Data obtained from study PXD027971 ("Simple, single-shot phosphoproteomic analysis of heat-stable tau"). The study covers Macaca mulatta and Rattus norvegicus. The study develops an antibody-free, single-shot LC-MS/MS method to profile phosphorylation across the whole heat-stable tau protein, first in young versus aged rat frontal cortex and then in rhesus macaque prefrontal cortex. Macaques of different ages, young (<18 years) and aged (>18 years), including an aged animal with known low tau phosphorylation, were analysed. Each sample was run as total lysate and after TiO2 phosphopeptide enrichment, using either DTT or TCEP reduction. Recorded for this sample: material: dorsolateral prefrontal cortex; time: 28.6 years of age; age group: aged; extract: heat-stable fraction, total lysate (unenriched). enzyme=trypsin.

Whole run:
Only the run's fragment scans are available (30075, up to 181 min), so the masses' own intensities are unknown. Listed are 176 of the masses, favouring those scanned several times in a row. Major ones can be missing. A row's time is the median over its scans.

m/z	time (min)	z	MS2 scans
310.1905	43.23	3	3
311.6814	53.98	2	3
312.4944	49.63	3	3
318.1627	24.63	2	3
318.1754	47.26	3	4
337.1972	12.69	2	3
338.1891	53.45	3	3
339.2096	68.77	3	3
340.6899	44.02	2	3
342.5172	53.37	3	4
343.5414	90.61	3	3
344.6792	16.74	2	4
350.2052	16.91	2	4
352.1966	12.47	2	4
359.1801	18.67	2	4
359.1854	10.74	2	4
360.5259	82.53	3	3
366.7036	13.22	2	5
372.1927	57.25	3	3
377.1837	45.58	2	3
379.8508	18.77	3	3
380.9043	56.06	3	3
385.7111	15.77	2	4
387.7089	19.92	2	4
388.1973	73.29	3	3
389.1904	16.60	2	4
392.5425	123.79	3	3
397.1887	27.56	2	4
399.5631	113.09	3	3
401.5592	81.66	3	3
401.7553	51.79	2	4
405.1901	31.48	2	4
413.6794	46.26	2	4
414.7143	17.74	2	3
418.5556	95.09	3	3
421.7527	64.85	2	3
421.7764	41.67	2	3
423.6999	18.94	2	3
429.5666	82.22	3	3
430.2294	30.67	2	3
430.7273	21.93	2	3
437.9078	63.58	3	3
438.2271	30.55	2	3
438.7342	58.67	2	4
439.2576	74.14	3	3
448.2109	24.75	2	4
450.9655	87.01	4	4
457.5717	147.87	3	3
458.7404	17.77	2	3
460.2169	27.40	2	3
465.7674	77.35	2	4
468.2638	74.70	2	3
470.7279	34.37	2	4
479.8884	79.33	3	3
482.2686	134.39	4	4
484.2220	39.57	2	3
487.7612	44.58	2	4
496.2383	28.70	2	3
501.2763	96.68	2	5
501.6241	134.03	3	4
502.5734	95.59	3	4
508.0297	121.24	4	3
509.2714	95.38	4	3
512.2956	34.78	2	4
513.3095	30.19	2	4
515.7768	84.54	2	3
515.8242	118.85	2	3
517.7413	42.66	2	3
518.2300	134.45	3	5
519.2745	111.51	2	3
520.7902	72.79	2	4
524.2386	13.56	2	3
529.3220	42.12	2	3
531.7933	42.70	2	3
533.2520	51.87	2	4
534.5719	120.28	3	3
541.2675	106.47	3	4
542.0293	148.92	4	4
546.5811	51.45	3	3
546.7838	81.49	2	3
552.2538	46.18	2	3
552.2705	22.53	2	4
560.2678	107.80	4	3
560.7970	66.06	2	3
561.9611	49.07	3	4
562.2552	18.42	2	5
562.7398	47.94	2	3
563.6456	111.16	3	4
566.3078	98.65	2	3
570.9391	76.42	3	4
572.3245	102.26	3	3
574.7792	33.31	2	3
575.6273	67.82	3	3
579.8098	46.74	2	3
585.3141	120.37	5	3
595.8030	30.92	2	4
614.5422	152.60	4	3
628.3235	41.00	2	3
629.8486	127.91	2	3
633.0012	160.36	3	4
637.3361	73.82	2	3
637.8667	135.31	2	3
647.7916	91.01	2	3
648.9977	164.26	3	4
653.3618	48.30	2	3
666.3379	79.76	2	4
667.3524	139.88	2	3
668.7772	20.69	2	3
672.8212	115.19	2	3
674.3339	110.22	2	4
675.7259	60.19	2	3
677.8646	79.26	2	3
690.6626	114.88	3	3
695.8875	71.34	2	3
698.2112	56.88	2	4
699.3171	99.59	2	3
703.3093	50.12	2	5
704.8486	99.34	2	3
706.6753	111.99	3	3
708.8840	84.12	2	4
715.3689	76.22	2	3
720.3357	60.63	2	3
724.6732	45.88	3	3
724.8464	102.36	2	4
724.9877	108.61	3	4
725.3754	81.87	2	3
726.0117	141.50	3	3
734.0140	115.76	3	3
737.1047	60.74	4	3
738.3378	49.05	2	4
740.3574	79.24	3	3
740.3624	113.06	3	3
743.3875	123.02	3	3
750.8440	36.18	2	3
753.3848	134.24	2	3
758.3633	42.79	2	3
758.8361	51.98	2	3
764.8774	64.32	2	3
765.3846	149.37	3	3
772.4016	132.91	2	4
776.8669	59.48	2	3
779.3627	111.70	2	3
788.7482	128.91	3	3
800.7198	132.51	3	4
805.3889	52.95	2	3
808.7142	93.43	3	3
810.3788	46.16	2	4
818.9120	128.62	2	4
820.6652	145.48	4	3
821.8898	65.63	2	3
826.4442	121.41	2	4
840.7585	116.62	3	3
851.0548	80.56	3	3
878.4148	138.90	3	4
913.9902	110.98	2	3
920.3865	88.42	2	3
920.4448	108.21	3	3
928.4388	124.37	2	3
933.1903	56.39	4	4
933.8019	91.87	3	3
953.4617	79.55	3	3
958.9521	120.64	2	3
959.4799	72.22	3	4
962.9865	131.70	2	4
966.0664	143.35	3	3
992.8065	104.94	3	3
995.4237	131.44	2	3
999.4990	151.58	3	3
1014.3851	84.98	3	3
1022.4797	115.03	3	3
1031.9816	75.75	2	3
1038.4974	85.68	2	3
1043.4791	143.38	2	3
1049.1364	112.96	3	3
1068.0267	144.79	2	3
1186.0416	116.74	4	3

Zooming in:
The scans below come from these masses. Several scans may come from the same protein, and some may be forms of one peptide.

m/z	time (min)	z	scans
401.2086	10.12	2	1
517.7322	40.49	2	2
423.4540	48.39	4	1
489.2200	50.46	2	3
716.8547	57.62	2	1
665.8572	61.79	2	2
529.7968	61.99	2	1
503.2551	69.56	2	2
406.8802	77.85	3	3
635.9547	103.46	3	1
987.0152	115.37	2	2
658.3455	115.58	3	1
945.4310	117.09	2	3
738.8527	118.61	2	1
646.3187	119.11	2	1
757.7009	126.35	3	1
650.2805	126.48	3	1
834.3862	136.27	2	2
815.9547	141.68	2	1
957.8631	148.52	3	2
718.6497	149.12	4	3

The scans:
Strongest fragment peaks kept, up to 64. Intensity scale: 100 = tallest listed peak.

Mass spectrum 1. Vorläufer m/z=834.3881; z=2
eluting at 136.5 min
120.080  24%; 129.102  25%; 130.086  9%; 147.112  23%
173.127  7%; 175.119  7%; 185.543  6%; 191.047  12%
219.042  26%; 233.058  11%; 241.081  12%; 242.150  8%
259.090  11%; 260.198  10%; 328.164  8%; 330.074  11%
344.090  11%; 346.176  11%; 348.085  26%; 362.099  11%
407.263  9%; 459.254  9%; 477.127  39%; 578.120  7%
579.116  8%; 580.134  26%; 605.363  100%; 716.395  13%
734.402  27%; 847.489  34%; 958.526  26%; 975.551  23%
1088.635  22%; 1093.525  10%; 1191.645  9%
Fragment assignments: 147.112 y1+; 260.198 y2+; 407.263 y3+; 605.363 y5+; 734.402 y6+; 847.489 y7+; 975.551 y8+; 1088.635 y9+; 1191.645 y10+; 219.042 b2+; 348.085 b3+; 477.127 b4+; 580.134 b5+; 129.102 y1-H2O+; 130.086 y1-NH3+; 716.395 y6-H2O+; 958.526 y8-NH3+; 330.074 b3-H2O+; 191.047 a2+; 233.058 CE internal; 241.081 EE-H2O internal; 242.150 IQ internal; 259.090 EE internal; 328.164 PTF-H2O internal; 344.090 CEE-H2O internal; 346.176 PTF internal; 362.099 CEE internal; 120.080 imm(F)
Best candidate: DCEECIQLEPTFIK [99%]
Source protein: Stress-induced-phosphoprotein 1 (STIP1, H9Z4N7)

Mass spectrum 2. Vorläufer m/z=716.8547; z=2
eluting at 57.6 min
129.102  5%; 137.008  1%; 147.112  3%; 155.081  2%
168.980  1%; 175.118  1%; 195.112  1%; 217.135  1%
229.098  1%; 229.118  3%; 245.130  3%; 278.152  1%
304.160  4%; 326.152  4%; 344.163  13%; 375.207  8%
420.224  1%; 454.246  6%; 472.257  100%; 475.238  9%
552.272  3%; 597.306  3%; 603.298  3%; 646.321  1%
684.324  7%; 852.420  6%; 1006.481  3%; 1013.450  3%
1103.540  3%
Fragment assignments: 175.118 y1+; 304.160 y2+; 684.324 y6+; 852.420 y8+; 475.238 y9++; 1006.481 y10+; 1103.540 y11+; 552.272 y11++; 229.118 b2+
Best candidate: VETPGPPAPPADER [99%]
Source protein: Src homology 2 domain containing F (SHF, A0A5F8ATP9)

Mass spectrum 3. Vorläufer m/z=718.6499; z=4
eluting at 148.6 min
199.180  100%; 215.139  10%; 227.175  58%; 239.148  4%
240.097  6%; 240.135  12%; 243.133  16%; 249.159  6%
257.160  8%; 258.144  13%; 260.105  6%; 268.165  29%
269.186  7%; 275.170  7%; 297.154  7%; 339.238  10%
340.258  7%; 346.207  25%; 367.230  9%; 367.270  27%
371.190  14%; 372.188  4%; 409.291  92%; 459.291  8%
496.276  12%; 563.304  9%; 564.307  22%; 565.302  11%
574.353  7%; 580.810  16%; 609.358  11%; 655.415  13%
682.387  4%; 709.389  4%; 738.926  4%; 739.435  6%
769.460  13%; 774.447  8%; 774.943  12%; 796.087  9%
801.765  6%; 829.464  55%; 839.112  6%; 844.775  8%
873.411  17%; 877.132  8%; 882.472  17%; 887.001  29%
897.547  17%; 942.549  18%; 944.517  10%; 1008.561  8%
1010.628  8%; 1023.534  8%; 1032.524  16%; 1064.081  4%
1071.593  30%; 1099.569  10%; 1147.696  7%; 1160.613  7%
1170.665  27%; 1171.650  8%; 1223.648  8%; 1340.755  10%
Fragment assignments: 275.170 y2+; 346.207 y3+; 459.291 y4+; 655.415 y6+; 769.460 y7+; 897.547 y8+; 1010.628 y9+; 1147.696 y10+; 574.353 y10++; 682.387 y12++; 738.926 y13++; 774.447 y14++; 887.001 y16++; 944.517 y17++; 1008.561 y18++; 801.765 y21+++; 844.775 y22+++; 882.472 y23+++; 227.175 b2+; 340.258 b3+; 1099.569 b9+; 257.160 y2-H2O+; 258.144 y2-NH3+; 829.464 y15-H2O++; 1064.081 y19-NH3++; 199.180 a2+; 215.139 LE-CO internal; 243.133 LE internal; 260.105 QM internal; 297.154 PQA internal; 371.190 LEQ internal; 372.188 QKD internal; 774.943 y14++ 13C
Best candidate: LILEQMQKDPQALSEHLKNPVIAQK [99%]
Source protein: Stress-induced-phosphoprotein 1 (STIP1, H9Z4N7)

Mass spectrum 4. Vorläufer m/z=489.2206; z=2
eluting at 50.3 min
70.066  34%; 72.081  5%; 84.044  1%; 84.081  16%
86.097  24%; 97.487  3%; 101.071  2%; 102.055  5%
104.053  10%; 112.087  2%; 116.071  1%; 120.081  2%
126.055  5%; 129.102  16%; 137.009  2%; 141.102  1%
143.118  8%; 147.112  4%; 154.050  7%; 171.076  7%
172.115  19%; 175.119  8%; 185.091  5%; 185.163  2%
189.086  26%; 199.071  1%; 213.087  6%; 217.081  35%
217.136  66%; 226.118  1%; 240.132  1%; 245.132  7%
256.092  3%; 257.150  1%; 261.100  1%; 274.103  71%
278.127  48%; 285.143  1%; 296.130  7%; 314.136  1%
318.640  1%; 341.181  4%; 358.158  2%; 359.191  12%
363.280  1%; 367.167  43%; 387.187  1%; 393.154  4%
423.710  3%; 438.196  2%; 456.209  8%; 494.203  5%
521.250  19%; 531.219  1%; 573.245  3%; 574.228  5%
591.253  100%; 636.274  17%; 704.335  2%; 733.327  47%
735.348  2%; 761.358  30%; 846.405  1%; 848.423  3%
Fragment assignments: 175.119 y1+; 278.127 y2+; 494.203 y4+; 591.253 y5+; 296.130 y5++; 704.335 y6+; 761.358 y7+; 217.081 b2+; 274.103 b3+; 387.187 b4+; 261.100 y2-NH3+; 573.245 y5-H2O+; 574.228 y5-NH3+; 199.071 b2-H2O+; 256.092 b3-H2O+; 189.086 a2+; 359.191 a4+; 185.091 PS internal; 314.136 PSE internal; 70.066 imm(P); 84.044 imm(E-H2O); 86.097 imm(L/I); 102.055 imm(E); 112.087 imm(R-NH3)
Best candidate: SEGLPSECR [99%]
Source protein: Homeodomain-only protein (HOPX, F7EU22)

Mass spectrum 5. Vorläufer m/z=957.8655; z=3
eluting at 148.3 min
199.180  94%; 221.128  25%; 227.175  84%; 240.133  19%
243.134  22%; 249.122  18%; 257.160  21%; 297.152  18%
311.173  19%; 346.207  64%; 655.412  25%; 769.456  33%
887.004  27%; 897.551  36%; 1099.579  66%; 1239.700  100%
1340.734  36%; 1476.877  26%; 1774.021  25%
The same neutral mass as scan 3, at another charge and at about the same time. The peaks in common include that scan's b2+, b9+, y3+, y6+, y7+, y8+ and y16++.
Fragment assignments: 346.207 y3+; 655.412 y6+; 769.456 y7+; 897.551 y8+; 887.004 y16++; 227.175 b2+; 1099.579 b9+; 257.160 y2-H2O+; 199.180 a2+; 243.134 LE internal; 311.173 NPV internal
Best candidate: LILEQMQKDPQALSEHLKNPVIAQK [90%]
Source protein: Stress-induced-phosphoprotein 1 (STIP1, H9Z4N7)

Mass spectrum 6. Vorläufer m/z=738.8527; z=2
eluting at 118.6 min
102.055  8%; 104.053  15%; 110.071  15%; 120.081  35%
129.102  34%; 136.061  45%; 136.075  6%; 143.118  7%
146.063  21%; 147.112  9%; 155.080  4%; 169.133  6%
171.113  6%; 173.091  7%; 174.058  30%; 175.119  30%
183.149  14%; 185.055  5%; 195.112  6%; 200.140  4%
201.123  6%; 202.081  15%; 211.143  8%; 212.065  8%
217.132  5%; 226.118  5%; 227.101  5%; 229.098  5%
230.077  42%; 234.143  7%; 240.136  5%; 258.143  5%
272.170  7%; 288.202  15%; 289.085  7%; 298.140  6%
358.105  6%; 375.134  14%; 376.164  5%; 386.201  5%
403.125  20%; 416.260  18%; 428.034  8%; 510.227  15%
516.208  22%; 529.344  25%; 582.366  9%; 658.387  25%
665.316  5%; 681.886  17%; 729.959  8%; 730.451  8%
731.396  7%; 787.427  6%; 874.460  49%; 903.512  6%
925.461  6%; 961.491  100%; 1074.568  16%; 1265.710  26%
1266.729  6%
Fragment assignments: 175.119 y1+; 288.202 y2+; 416.260 y3+; 529.344 y4+; 658.387 y5+; 787.427 y6+; 874.460 y7+; 961.491 y8+; 1074.568 y9+; 174.058 b1+; 289.085 b2+; 403.125 b3+; 516.208 b4+; 146.063 a1+; 375.134 a3+; 201.123 LS internal; 202.081 DN-CO internal; 230.077 DN internal; 102.055 imm(E); 104.053 imm(M)
Best candidate: [Acetyl]-MDNLSSEEIQLR [99%]
Source protein: Synaptosomal-associated protein (EGK_17405, A0A8J8Y055)

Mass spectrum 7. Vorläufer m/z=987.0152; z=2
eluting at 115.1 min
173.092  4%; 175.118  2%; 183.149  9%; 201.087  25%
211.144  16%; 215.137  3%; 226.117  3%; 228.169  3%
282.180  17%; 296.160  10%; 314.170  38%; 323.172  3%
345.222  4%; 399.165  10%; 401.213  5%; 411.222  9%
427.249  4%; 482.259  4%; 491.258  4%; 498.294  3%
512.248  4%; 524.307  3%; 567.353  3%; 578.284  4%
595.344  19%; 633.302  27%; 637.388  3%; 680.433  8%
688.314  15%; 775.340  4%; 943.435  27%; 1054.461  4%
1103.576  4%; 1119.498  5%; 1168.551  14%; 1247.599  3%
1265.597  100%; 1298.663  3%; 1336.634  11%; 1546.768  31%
Fragment assignments: 688.314 y6+; 775.340 y7+; 943.435 y9+; 1168.551 y11+; 1265.597 y12+; 633.302 y12++; 1336.634 y13+; 1546.768 y15+; 201.087 b2+; 314.170 b3+; 427.249 b4+; 524.307 b5+; 637.388 b6+; 1054.461 y10-NH3+; 296.160 b3-H2O+; 173.092 a2+; 183.149 LP-CO internal; 211.144 LP internal; 226.117 PQ internal; 282.180 PLA internal; 323.172 PPQ internal; 491.258 PPQPA internal
Best candidate: EALLPLAPPQPASPAEEDK [99%]
Source protein: Glucosidase 2 subunit beta (PRKCSH, F7C6C6)

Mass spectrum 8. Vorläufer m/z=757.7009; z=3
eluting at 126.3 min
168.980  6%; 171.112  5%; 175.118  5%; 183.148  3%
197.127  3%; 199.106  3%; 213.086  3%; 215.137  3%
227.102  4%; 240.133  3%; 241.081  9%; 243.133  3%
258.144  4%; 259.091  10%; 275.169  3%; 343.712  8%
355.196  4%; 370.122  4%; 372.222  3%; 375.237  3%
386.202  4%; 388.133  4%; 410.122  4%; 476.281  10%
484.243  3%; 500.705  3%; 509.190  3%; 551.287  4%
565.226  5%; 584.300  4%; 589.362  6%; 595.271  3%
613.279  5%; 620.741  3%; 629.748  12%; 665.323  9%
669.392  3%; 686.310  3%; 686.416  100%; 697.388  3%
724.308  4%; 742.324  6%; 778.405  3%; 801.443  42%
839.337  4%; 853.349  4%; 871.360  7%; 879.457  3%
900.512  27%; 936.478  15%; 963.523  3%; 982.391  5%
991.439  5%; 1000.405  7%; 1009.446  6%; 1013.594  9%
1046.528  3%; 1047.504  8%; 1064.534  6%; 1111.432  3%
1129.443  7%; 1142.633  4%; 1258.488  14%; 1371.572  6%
Fragment assignments: 175.118 y1+; 375.237 y3+; 476.281 y4+; 589.362 y5+; 686.416 y6+; 343.712 y6++; 801.443 y7+; 900.512 y8+; 1013.594 y9+; 1142.633 y10+; 227.102 b2+; 355.196 b3+; 484.243 b4+; 613.279 b5+; 742.324 b6+; 871.360 b7+; 1000.405 b8+; 500.705 b8++; 1129.443 b9+; 565.226 b9++; 1258.488 b10+; 629.748 b10++; 1371.572 b11+; 669.392 y6-NH3+; 595.271 b5-H2O+; 724.308 b6-H2O+; 853.349 b7-H2O+; 982.391 b8-H2O+; 1111.432 b9-H2O+; 620.741 b10-H2O++; 199.106 a2+; 197.127 LT-H2O internal; 213.086 DP internal; 215.137 LT internal; 240.133 EK-H2O internal; 241.081 EE-H2O internal; 243.133 EL internal; 258.144 EK internal; 259.091 EE internal; 370.122 EEE-H2O internal; 388.133 EEE internal
Best candidate: PEKEEEEEEELVDPLTTVR [99%]
Source protein: Cytochrome b-c1 complex subunit 6 (EGK_00714, G7MGR1)

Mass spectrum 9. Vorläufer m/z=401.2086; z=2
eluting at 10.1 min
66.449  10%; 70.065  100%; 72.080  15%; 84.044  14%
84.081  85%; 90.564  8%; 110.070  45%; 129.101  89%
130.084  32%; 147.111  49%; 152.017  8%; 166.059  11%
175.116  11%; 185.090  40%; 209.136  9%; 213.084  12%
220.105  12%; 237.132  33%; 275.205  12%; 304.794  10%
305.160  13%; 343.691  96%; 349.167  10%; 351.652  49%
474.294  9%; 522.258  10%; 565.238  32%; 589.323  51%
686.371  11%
Fragment assignments: 147.111 y1+; 275.205 y2+; 474.294 y4+; 589.323 y5+; 686.371 y6+; 343.691 y6++; 213.084 b2+; 129.101 y1-H2O+; 130.084 y1-NH3+; 185.090 a2+; 70.065 imm(P); 84.044 imm(Q-NH3); 84.081 imm(K-NH3)
Best candidate: DPDAQKK [90%]
Source protein: Complexin-2 (Cplx2, P84087, Rattus norvegicus)

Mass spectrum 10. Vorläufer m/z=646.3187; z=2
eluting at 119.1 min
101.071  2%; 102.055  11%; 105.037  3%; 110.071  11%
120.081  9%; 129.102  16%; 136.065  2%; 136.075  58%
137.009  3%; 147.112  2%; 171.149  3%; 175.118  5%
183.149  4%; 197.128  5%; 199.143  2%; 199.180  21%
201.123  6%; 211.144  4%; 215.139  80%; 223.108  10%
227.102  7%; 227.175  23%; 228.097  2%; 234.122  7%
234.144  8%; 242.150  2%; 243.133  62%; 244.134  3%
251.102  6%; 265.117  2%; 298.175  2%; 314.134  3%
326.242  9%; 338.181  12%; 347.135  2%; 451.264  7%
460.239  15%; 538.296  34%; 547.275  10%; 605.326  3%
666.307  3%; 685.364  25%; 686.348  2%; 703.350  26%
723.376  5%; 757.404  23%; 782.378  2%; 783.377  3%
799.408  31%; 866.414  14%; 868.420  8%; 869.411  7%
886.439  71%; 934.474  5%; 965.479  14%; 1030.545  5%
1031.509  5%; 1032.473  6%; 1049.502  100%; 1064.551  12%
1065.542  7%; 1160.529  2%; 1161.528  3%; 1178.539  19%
Fragment assignments: 338.181 y2+; 451.264 y3+; 538.296 y4+; 685.364 y5+; 799.408 y6+; 886.439 y7+; 1049.502 y8+; 1178.539 y9+; 243.133 b2+; 782.378 y6-NH3+; 868.420 y7-H2O+; 869.411 y7-NH3+; 1032.473 y8-NH3+; 1160.529 y9-H2O+; 215.139 a2+; 201.123 SI internal; 223.108 YS-CO internal; 251.102 YS internal; 102.055 imm(E); 120.081 imm(F); 136.075 imm(Y); 1161.528 y9-H2O+ 13C
Best candidate: LEYSNFSIRY [99%]
Source protein: Acylphosphatase (ACYP2, A0A1D5RJS7)

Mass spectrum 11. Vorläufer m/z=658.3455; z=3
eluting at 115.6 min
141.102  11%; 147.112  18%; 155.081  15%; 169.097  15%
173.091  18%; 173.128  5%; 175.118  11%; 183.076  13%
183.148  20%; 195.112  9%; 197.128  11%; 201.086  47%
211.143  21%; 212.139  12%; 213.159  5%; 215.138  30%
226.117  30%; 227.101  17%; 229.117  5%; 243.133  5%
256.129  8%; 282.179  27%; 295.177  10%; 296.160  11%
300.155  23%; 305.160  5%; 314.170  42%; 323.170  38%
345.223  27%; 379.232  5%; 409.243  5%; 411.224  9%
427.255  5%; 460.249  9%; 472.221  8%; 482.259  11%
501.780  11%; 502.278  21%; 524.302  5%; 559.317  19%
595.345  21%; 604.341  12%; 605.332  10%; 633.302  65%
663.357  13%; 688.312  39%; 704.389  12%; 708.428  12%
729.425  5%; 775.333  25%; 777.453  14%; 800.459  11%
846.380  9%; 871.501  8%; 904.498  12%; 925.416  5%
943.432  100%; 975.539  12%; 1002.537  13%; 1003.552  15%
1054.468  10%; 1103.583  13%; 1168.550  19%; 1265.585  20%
The same neutral mass as scan 7, in a different charge state and at about the same time. Recurring here: that scan's b3+, b4+, b5+, y6+, y9+, y11+, y12+ and y12++.
Fragment assignments: 147.112 y1+; 688.312 y6+; 846.380 y8+; 943.432 y9+; 472.221 y9++; 1168.550 y11+; 1265.585 y12+; 633.302 y12++; 201.086 b2+; 314.170 b3+; 427.255 b4+; 524.302 b5+; 708.428 b7+; 925.416 y9-H2O+; 1054.468 y10-NH3+; 183.076 b2-H2O+; 296.160 b3-H2O+; 409.243 b4-H2O+; 173.091 a2+; 141.102 AP-CO internal; 169.097 AP internal; 183.148 LP-CO internal; 195.112 PP internal; 211.143 LP internal; 226.117 PQ internal; 256.129 PAS internal; 282.179 PLA internal; 323.170 PPQ internal; 379.232 PLAP internal; 604.341 PLAPPQ internal
Best candidate: EALLPLAPPQPASPAEEDK [99%]
Source protein: Glucosidase 2 subunit beta (PRKCSH, F7C6C6)

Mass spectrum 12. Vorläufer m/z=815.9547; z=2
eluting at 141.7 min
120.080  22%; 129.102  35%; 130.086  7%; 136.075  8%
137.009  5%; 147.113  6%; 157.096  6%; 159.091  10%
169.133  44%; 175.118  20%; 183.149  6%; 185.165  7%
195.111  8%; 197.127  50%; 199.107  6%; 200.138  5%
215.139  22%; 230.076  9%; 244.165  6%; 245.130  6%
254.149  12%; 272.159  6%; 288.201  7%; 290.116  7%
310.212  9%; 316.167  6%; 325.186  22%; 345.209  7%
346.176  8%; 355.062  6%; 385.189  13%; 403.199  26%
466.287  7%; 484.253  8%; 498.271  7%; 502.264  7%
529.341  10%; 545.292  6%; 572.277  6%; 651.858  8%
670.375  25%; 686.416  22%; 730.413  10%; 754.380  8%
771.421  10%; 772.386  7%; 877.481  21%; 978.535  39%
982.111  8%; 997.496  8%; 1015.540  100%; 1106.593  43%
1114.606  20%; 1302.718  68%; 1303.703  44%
Fragment assignments: 147.113 y1+; 244.165 y2+; 345.209 y3+; 670.375 y6+; 771.421 y7+; 1015.540 y9+; 1114.606 y10+; 272.159 b3+; 403.199 b4+; 129.102 y1-H2O+; 130.086 y1-NH3+; 254.149 b3-H2O+; 385.189 b4-H2O+; 498.271 b5-H2O+; 290.116 SAM internal; 310.212 LVP internal; 316.167 AML internal; 346.176 PFT internal; 120.080 imm(F)
Best candidate: LSAMLVPFTPEVTPK selected as M+1 [99%]
Source protein: High mobility group nucleosome binding domain 5 (HMGN5, F7G387)

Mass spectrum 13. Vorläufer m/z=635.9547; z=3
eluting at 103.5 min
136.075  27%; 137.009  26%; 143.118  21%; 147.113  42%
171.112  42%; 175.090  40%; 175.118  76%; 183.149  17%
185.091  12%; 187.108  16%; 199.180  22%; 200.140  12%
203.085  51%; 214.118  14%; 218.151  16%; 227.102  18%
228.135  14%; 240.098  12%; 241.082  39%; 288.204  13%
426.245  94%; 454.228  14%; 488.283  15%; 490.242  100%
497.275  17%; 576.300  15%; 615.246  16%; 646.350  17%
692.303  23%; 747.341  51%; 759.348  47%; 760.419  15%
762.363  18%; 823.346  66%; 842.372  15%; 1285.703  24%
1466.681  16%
Fragment assignments: 175.118 y1+; 490.242 y4+; 692.303 y6+; 823.346 y7+; 759.348 y13++; 203.085 b2+; 615.246 b6+; 842.372 b8+; 426.245 y4-CH4SO+; 175.090 a2+; 454.228 PEVQ internal
Best candidate: AMADPEVQQIMSDPAM[Oxidation]R [99%]
Source protein: Stress-induced-phosphoprotein 1 (STIP1, H9Z4N7)

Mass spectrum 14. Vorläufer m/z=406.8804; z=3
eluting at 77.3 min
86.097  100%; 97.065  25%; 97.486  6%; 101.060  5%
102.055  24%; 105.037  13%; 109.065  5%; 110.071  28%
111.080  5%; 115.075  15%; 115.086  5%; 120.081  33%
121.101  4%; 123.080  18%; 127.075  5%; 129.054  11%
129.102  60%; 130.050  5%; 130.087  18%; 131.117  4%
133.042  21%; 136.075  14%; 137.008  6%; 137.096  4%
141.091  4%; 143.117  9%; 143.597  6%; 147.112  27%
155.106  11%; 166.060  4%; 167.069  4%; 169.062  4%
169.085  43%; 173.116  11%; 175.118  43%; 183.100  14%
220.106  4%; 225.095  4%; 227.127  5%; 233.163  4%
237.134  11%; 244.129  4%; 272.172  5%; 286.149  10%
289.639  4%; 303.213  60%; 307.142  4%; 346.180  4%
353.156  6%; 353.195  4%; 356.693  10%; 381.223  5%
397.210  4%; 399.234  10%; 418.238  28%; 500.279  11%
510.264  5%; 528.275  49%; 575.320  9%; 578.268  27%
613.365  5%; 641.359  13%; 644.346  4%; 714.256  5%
Fragment assignments: 175.118 y1+; 303.213 y2+; 418.238 y3+; 578.268 y4+; 289.639 y4++; 346.180 y5++; 286.149 b2+; 399.234 b3+; 528.275 b4+; 641.359 b5+; 143.597 y2-NH3++; 381.223 b3-H2O+; 510.264 b4-H2O+; 102.055 a1+; 500.279 a4+; 613.365 a5+; 244.129 DK internal; 86.097 imm(L/I); 133.042 imm(C(cam))
Best candidate: ERLELC[Carbamidomethyl]DKR [99%]
Source protein: Cytochrome b-c1 complex subunit 6 (EGK_00714, G7MGR1)

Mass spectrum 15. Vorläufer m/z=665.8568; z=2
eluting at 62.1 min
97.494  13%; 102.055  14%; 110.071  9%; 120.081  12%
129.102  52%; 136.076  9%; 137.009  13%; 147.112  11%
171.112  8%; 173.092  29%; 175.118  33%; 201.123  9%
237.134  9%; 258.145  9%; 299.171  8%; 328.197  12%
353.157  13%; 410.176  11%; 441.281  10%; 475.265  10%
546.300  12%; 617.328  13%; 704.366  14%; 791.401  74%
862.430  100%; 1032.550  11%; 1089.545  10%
Fragment assignments: 175.118 y1+; 475.265 y4+; 546.300 y5+; 617.328 y6+; 704.366 y7+; 791.401 y8+; 862.430 y9+; 1032.550 y11+; 1089.545 y12+; 171.112 b2+; 299.171 b4+; 173.092 AT internal
Best candidate: LGAGGLASSAATAQR [99%]
Source protein: Proline rich transmembrane protein 1 (PRRT1, F6TP18)

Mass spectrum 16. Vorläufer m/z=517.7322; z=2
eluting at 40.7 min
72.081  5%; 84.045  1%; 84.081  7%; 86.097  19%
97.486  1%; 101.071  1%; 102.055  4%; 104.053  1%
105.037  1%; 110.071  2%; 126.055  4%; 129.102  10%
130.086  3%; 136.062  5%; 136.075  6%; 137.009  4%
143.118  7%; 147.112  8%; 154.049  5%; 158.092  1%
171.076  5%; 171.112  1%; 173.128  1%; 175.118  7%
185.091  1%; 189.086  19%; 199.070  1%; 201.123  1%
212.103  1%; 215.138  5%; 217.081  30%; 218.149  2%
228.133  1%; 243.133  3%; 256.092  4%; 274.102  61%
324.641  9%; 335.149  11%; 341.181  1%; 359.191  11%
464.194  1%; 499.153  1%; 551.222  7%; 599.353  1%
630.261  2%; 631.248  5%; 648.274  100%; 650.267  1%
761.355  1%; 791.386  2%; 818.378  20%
Compared with scan 4, this peptide measures about 57.02 Da heavier. Shared peaks include that scan's b2+, b3+ and y1+. Shifted by that mass, divided by the ion's charge: scan 4's y2+ to 335.149, y4+ to 551.222, y5+ to 648.274, y5++ to 324.641, y6+ to 761.355.
Fragment assignments: 175.118 y1+; 335.149 y2+; 464.194 y3+; 551.222 y4+; 648.274 y5+; 324.641 y5++; 761.355 y6+; 818.378 y7+; 217.081 b2+; 274.102 b3+; 158.092 y1-NH3+; 630.261 y5-H2O+; 631.248 y5-NH3+; 199.070 b2-H2O+; 256.092 b3-H2O+; 189.086 a2+; 143.118 GL-CO internal; 171.112 GL internal; 185.091 PS internal; 84.045 imm(E-H2O); 86.097 imm(L/I); 102.055 imm(E)
Best candidate: SEGLPSEC[Carbamidomethyl]R [99%]
Source protein: Homeodomain-only protein (HOPX, F7EU22)

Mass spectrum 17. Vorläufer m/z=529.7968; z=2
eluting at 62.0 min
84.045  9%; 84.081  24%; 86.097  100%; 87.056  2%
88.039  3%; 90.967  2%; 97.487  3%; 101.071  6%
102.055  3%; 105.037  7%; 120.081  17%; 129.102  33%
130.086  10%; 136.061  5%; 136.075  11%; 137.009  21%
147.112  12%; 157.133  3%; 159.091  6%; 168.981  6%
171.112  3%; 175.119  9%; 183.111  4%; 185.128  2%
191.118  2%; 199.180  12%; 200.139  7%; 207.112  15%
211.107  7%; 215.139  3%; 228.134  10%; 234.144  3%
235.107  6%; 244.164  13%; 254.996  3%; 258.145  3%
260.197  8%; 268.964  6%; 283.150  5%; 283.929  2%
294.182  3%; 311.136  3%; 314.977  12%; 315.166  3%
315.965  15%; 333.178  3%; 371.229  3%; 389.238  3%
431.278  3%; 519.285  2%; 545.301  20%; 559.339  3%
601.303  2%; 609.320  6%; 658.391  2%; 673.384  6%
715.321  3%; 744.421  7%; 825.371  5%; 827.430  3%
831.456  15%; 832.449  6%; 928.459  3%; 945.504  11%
Fragment assignments: 147.112 y1+; 260.197 y2+; 389.238 y3+; 559.339 y5+; 673.384 y6+; 744.421 y7+; 831.456 y8+; 945.504 y9+; 228.134 b2+; 315.166 b3+; 129.102 y1-H2O+; 130.086 y1-NH3+; 371.229 y3-H2O+; 928.459 y9-NH3+; 211.107 b2-NH3+; 200.139 a2+; 84.045 imm(E-H2O); 84.081 imm(K-NH3); 86.097 imm(L/I); 87.056 imm(N); 102.055 imm(E)
Best candidate: INSANGLEIK [99%]
Source protein: Limbic system associated membrane protein (LSAMP, F7FED6)

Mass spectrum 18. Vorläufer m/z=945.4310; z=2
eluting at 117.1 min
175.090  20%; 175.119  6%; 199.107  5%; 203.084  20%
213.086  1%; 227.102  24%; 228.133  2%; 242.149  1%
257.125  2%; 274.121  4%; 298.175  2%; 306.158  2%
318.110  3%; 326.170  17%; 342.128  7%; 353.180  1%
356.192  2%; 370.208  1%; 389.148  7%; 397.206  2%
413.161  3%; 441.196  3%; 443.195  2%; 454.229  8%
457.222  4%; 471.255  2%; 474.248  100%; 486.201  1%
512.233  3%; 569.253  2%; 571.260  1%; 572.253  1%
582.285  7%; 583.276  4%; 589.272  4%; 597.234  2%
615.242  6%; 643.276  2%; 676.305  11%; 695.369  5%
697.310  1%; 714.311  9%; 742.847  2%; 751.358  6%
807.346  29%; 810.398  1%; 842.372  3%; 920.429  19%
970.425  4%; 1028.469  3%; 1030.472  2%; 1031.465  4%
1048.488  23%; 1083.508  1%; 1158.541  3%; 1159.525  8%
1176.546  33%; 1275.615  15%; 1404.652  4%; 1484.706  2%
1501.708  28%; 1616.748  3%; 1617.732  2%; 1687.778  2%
Compared with scan 13, the neutral mass is about 15.99 Da lighter. Recurring here: that scan's b2+, b6+, b8+ and y1+. Moved by the same mass, divided by the ion's charge: scan 13's y4+ to 474.248, y6+ to 676.305, y7+ to 807.346, y13++ to 751.358.
Fragment assignments: 175.119 y1+; 306.158 y2+; 474.248 y4+; 589.272 y5+; 676.305 y6+; 807.346 y7+; 920.429 y8+; 1048.488 y9+; 1176.546 y10+; 1275.615 y11+; 1404.652 y12+; 1501.708 y13+; 751.358 y13++; 1616.748 y14+; 1687.778 y15+; 203.084 b2+; 274.121 b3+; 389.148 b4+; 486.201 b5+; 615.242 b6+; 714.311 b7+; 842.372 b8+; 970.425 b9+; 1083.508 b10+; 457.222 y4-NH3+; 571.260 y5-H2O+; 572.253 y5-NH3+; 1030.472 y9-H2O+; 1031.465 y9-NH3+; 1158.541 y10-H2O+; 1159.525 y10-NH3+; 742.847 y13-NH3++; 597.234 b6-H2O+; 175.090 a2+; 199.107 PE-CO internal; 213.086 DP internal; 227.102 PE internal; 228.133 VQ internal; 242.149 QI internal; 257.125 QQ internal; 318.110 MAD internal; 326.170 PEV internal; 342.128 DPE internal; 356.192 VQQ internal; 370.208 QQI internal; 441.196 DPEV internal; 454.229 PEVQ internal; 582.285 PEVQQ internal; 695.369 PEVQQI internal
Best candidate: AMADPEVQQIMSDPAMR [99%]
Source protein: Stress-induced-phosphoprotein 1 (STIP1, H9Z4N7)

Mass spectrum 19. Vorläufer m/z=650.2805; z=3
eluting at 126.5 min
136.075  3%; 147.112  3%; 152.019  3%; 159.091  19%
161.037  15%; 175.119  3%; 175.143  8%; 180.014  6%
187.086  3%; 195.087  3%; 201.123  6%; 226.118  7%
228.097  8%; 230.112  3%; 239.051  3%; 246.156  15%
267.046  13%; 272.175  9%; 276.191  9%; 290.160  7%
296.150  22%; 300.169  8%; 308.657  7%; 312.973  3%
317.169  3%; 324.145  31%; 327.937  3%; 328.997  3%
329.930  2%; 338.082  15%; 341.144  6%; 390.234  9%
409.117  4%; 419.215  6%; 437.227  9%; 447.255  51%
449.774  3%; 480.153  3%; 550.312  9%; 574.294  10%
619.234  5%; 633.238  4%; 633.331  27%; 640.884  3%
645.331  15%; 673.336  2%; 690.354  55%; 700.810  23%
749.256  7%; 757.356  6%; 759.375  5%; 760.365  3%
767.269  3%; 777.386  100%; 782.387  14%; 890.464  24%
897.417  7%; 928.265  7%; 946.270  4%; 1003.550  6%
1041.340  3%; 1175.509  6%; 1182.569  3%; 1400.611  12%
Fragment assignments: none made
Best candidate: unidentified
Some peaks fit a peptide that may have been co-isolated: HWILPQDYDHAQAEAR (3+), giving 175.119 y1+; 246.156 y2+; 324.145 b2+; 437.227 b3+; 550.312 b4+; 574.294 y5+; 645.331 y6+; 782.387 y7+; 897.417 y8+; 1175.509 y10+; 1400.611 y12+

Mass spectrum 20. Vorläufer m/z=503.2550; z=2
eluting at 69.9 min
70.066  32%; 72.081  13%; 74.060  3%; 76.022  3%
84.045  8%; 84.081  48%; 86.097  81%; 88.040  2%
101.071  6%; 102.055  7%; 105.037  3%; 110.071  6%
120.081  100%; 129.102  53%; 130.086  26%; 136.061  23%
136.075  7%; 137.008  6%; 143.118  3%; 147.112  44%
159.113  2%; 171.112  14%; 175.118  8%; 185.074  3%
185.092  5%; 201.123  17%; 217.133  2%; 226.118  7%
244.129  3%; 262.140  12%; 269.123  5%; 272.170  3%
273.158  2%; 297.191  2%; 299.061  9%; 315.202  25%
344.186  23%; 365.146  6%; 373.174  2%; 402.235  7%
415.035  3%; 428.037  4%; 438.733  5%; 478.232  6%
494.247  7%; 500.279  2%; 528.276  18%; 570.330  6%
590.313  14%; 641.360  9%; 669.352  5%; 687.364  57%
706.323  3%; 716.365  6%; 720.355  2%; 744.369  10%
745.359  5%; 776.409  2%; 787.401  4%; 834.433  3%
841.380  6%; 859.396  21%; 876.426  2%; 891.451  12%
Compared with scan 14, this peptide measures about 213.12 Da lighter. Recurring here: that scan's b4+ and b5+. Shifted by that mass: that scan's y4+ to 365.146 (y3+ here).
Fragment assignments: 147.112 y1+; 262.140 y2+; 365.146 y3+; 478.232 y4+; 720.355 y6+; 438.733 y7++; 528.276 b4+; 641.360 b5+; 744.369 b6+; 859.396 b7+; 129.102 y1-H2O+; 130.086 y1-NH3+; 244.129 y2-H2O+; 269.123 b2-NH3+; 841.380 b7-H2O+; 102.055 a1+; 500.279 a4+; 494.247 precursor-H2O++; 84.045 imm(E-H2O); 84.081 imm(K-NH3); 86.097 imm(L/I); 88.040 imm(D)
Best candidate: ERLELCDK [99%]
Source protein: Cytochrome b-c1 complex subunit 6 (EGK_00714, G7MGR1)

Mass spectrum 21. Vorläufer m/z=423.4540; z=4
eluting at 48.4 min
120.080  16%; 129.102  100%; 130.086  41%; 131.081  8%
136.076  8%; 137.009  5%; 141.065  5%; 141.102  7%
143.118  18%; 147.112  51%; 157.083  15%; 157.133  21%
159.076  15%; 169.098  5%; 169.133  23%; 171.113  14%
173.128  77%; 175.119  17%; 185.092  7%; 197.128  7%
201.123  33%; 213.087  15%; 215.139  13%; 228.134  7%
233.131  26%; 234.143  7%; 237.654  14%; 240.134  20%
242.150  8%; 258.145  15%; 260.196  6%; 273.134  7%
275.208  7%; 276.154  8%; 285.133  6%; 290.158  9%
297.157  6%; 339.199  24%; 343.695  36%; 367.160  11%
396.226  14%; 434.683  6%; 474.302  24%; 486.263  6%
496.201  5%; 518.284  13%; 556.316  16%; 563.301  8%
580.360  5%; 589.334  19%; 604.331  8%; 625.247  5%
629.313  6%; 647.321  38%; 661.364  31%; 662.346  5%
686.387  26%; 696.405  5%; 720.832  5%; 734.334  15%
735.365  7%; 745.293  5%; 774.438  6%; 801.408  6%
Compared with scan 9, the neutral mass is about 889.38 Da heavier. Recurring here: scan 9's y1+, y2+, y4+, y5+, y6+ and y6++.
Fragment assignments: 147.112 y1+; 275.208 y2+; 474.302 y4+; 237.654 y4++; 589.334 y5+; 686.387 y6+; 343.695 y6++; 801.408 y7+; 129.102 y1-H2O+; 130.086 y1-NH3+; 197.128 b2-CH4SO+; 233.131 a2+; 290.158 a3+; 228.134 LGG internal
Best candidate: M[Oxidation]LGGEEEKDPDAQKK [90%]
Source protein: Complexin-2 (Cplx2, P84087, Rattus norvegicus)

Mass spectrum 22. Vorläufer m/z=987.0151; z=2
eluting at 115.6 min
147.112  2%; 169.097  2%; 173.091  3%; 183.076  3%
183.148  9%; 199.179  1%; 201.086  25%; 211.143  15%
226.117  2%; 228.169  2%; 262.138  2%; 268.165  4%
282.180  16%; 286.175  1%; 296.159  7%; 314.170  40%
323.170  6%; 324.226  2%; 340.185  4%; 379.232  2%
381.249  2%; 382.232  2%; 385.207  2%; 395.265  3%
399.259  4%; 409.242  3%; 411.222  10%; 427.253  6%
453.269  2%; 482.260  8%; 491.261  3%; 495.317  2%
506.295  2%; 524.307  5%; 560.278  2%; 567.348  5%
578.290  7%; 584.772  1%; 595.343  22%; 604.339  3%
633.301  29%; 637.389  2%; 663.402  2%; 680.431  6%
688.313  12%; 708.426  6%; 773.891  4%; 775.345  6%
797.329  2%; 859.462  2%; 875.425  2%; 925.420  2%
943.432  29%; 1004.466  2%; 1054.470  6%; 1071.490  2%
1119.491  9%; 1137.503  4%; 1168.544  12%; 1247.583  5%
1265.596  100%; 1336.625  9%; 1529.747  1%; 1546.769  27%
Same precursor as scan 7. The peaks in common include that scan's y6+, y7+, y9+, y11+, y12+, y12++, y13+ and y15+.
Fragment assignments: 147.112 y1+; 262.138 y2+; 688.313 y6+; 775.345 y7+; 943.432 y9+; 1071.490 y10+; 1168.544 y11+; 584.772 y11++; 1265.596 y12+; 633.301 y12++; 1336.625 y13+; 1546.769 y15+; 773.891 y15++; 201.086 b2+; 314.170 b3+; 427.253 b4+; 524.307 b5+; 637.389 b6+; 708.426 b7+; 925.420 y9-H2O+; 1054.470 y10-NH3+; 1247.583 y12-H2O+; 1529.747 y15-NH3+; 183.076 b2-H2O+; 296.159 b3-H2O+; 409.242 b4-H2O+; 506.295 b5-H2O+; 173.091 a2+; 286.175 a3+; 399.259 a4+; 680.431 a7+; 169.097 AP internal; 183.148 LP-CO internal; 211.143 LP internal; 226.117 PQ internal; 282.180 PLA internal; 323.170 PPQ internal; 324.226 LLP internal; 379.232 PLAP internal; 395.265 ALLP internal; 491.261 PPQPA internal; 578.290 PPQPAS internal; 604.339 PLAPPQ internal
Best candidate: EALLPLAPPQPASPAEEDK [99%]
Source protein: Glucosidase 2 subunit beta (PRKCSH, F7C6C6)

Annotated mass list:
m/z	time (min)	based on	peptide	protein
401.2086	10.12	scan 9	DPDAQKK	Cplx2
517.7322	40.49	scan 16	SEGLPSEC[Carbamidomethyl]R	HOPX
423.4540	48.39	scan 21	M[Oxidation]LGGEEEKDPDAQKK	Cplx2
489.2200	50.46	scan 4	SEGLPSECR	HOPX
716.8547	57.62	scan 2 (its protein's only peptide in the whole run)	VETPGPPAPPADER	SHF (rests on one peptide)
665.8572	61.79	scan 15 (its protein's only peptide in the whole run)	LGAGGLASSAATAQR	PRRT1 (rests on one peptide)
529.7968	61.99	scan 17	INSANGLEIK	LSAMP
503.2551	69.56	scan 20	ERLELCDK	Cytochrome b-c1 complex subunit 6 (G7MGR1)
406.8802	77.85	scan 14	ERLELC[Carbamidomethyl]DKR	Cytochrome b-c1 complex subunit 6 (G7MGR1)
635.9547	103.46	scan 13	AMADPEVQQIMSDPAM[Oxidation]R	STIP1
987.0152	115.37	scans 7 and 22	EALLPLAPPQPASPAEEDK	PRKCSH
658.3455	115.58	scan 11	EALLPLAPPQPASPAEEDK	PRKCSH
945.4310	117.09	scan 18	AMADPEVQQIMSDPAMR	STIP1
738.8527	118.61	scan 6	[Acetyl]-MDNLSSEEIQLR	Synaptosomal-associated protein (A0A8J8Y055)
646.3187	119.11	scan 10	LEYSNFSIRY	ACYP2
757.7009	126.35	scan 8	PEKEEEEEEELVDPLTTVR	Cytochrome b-c1 complex subunit 6 (G7MGR1)
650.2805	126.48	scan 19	unknown	-
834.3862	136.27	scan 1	DCEECIQLEPTFIK	STIP1
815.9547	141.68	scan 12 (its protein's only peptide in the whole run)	LSAMLVPFTPEVTPK selected as M+1	HMGN5 (rests on one peptide)
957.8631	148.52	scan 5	LILEQMQKDPQALSEHLKNPVIAQK	STIP1
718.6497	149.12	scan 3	LILEQMQKDPQALSEHLKNPVIAQK	STIP1

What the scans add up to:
- Scans 1, 3, 5, 13 and 18: 3 peptides of Stress-induced-phosphoprotein 1 (STIP1, H9Z4N7). These scans cover residues 416-429 and 489-530 of its 543 residues.
- Scans 8, 14 and 20: 3 peptides of Cytochrome b-c1 complex subunit 6 (EGK_00714, G7MGR1). These scans cover residues 16-34 and 48-56 of its 91 residues.
- Scans 9 and 21: 2 peptides of Complexin-2 (Cplx2, P84087, Rattus norvegicus). These scans cover residues 19-33 of its 134 residues.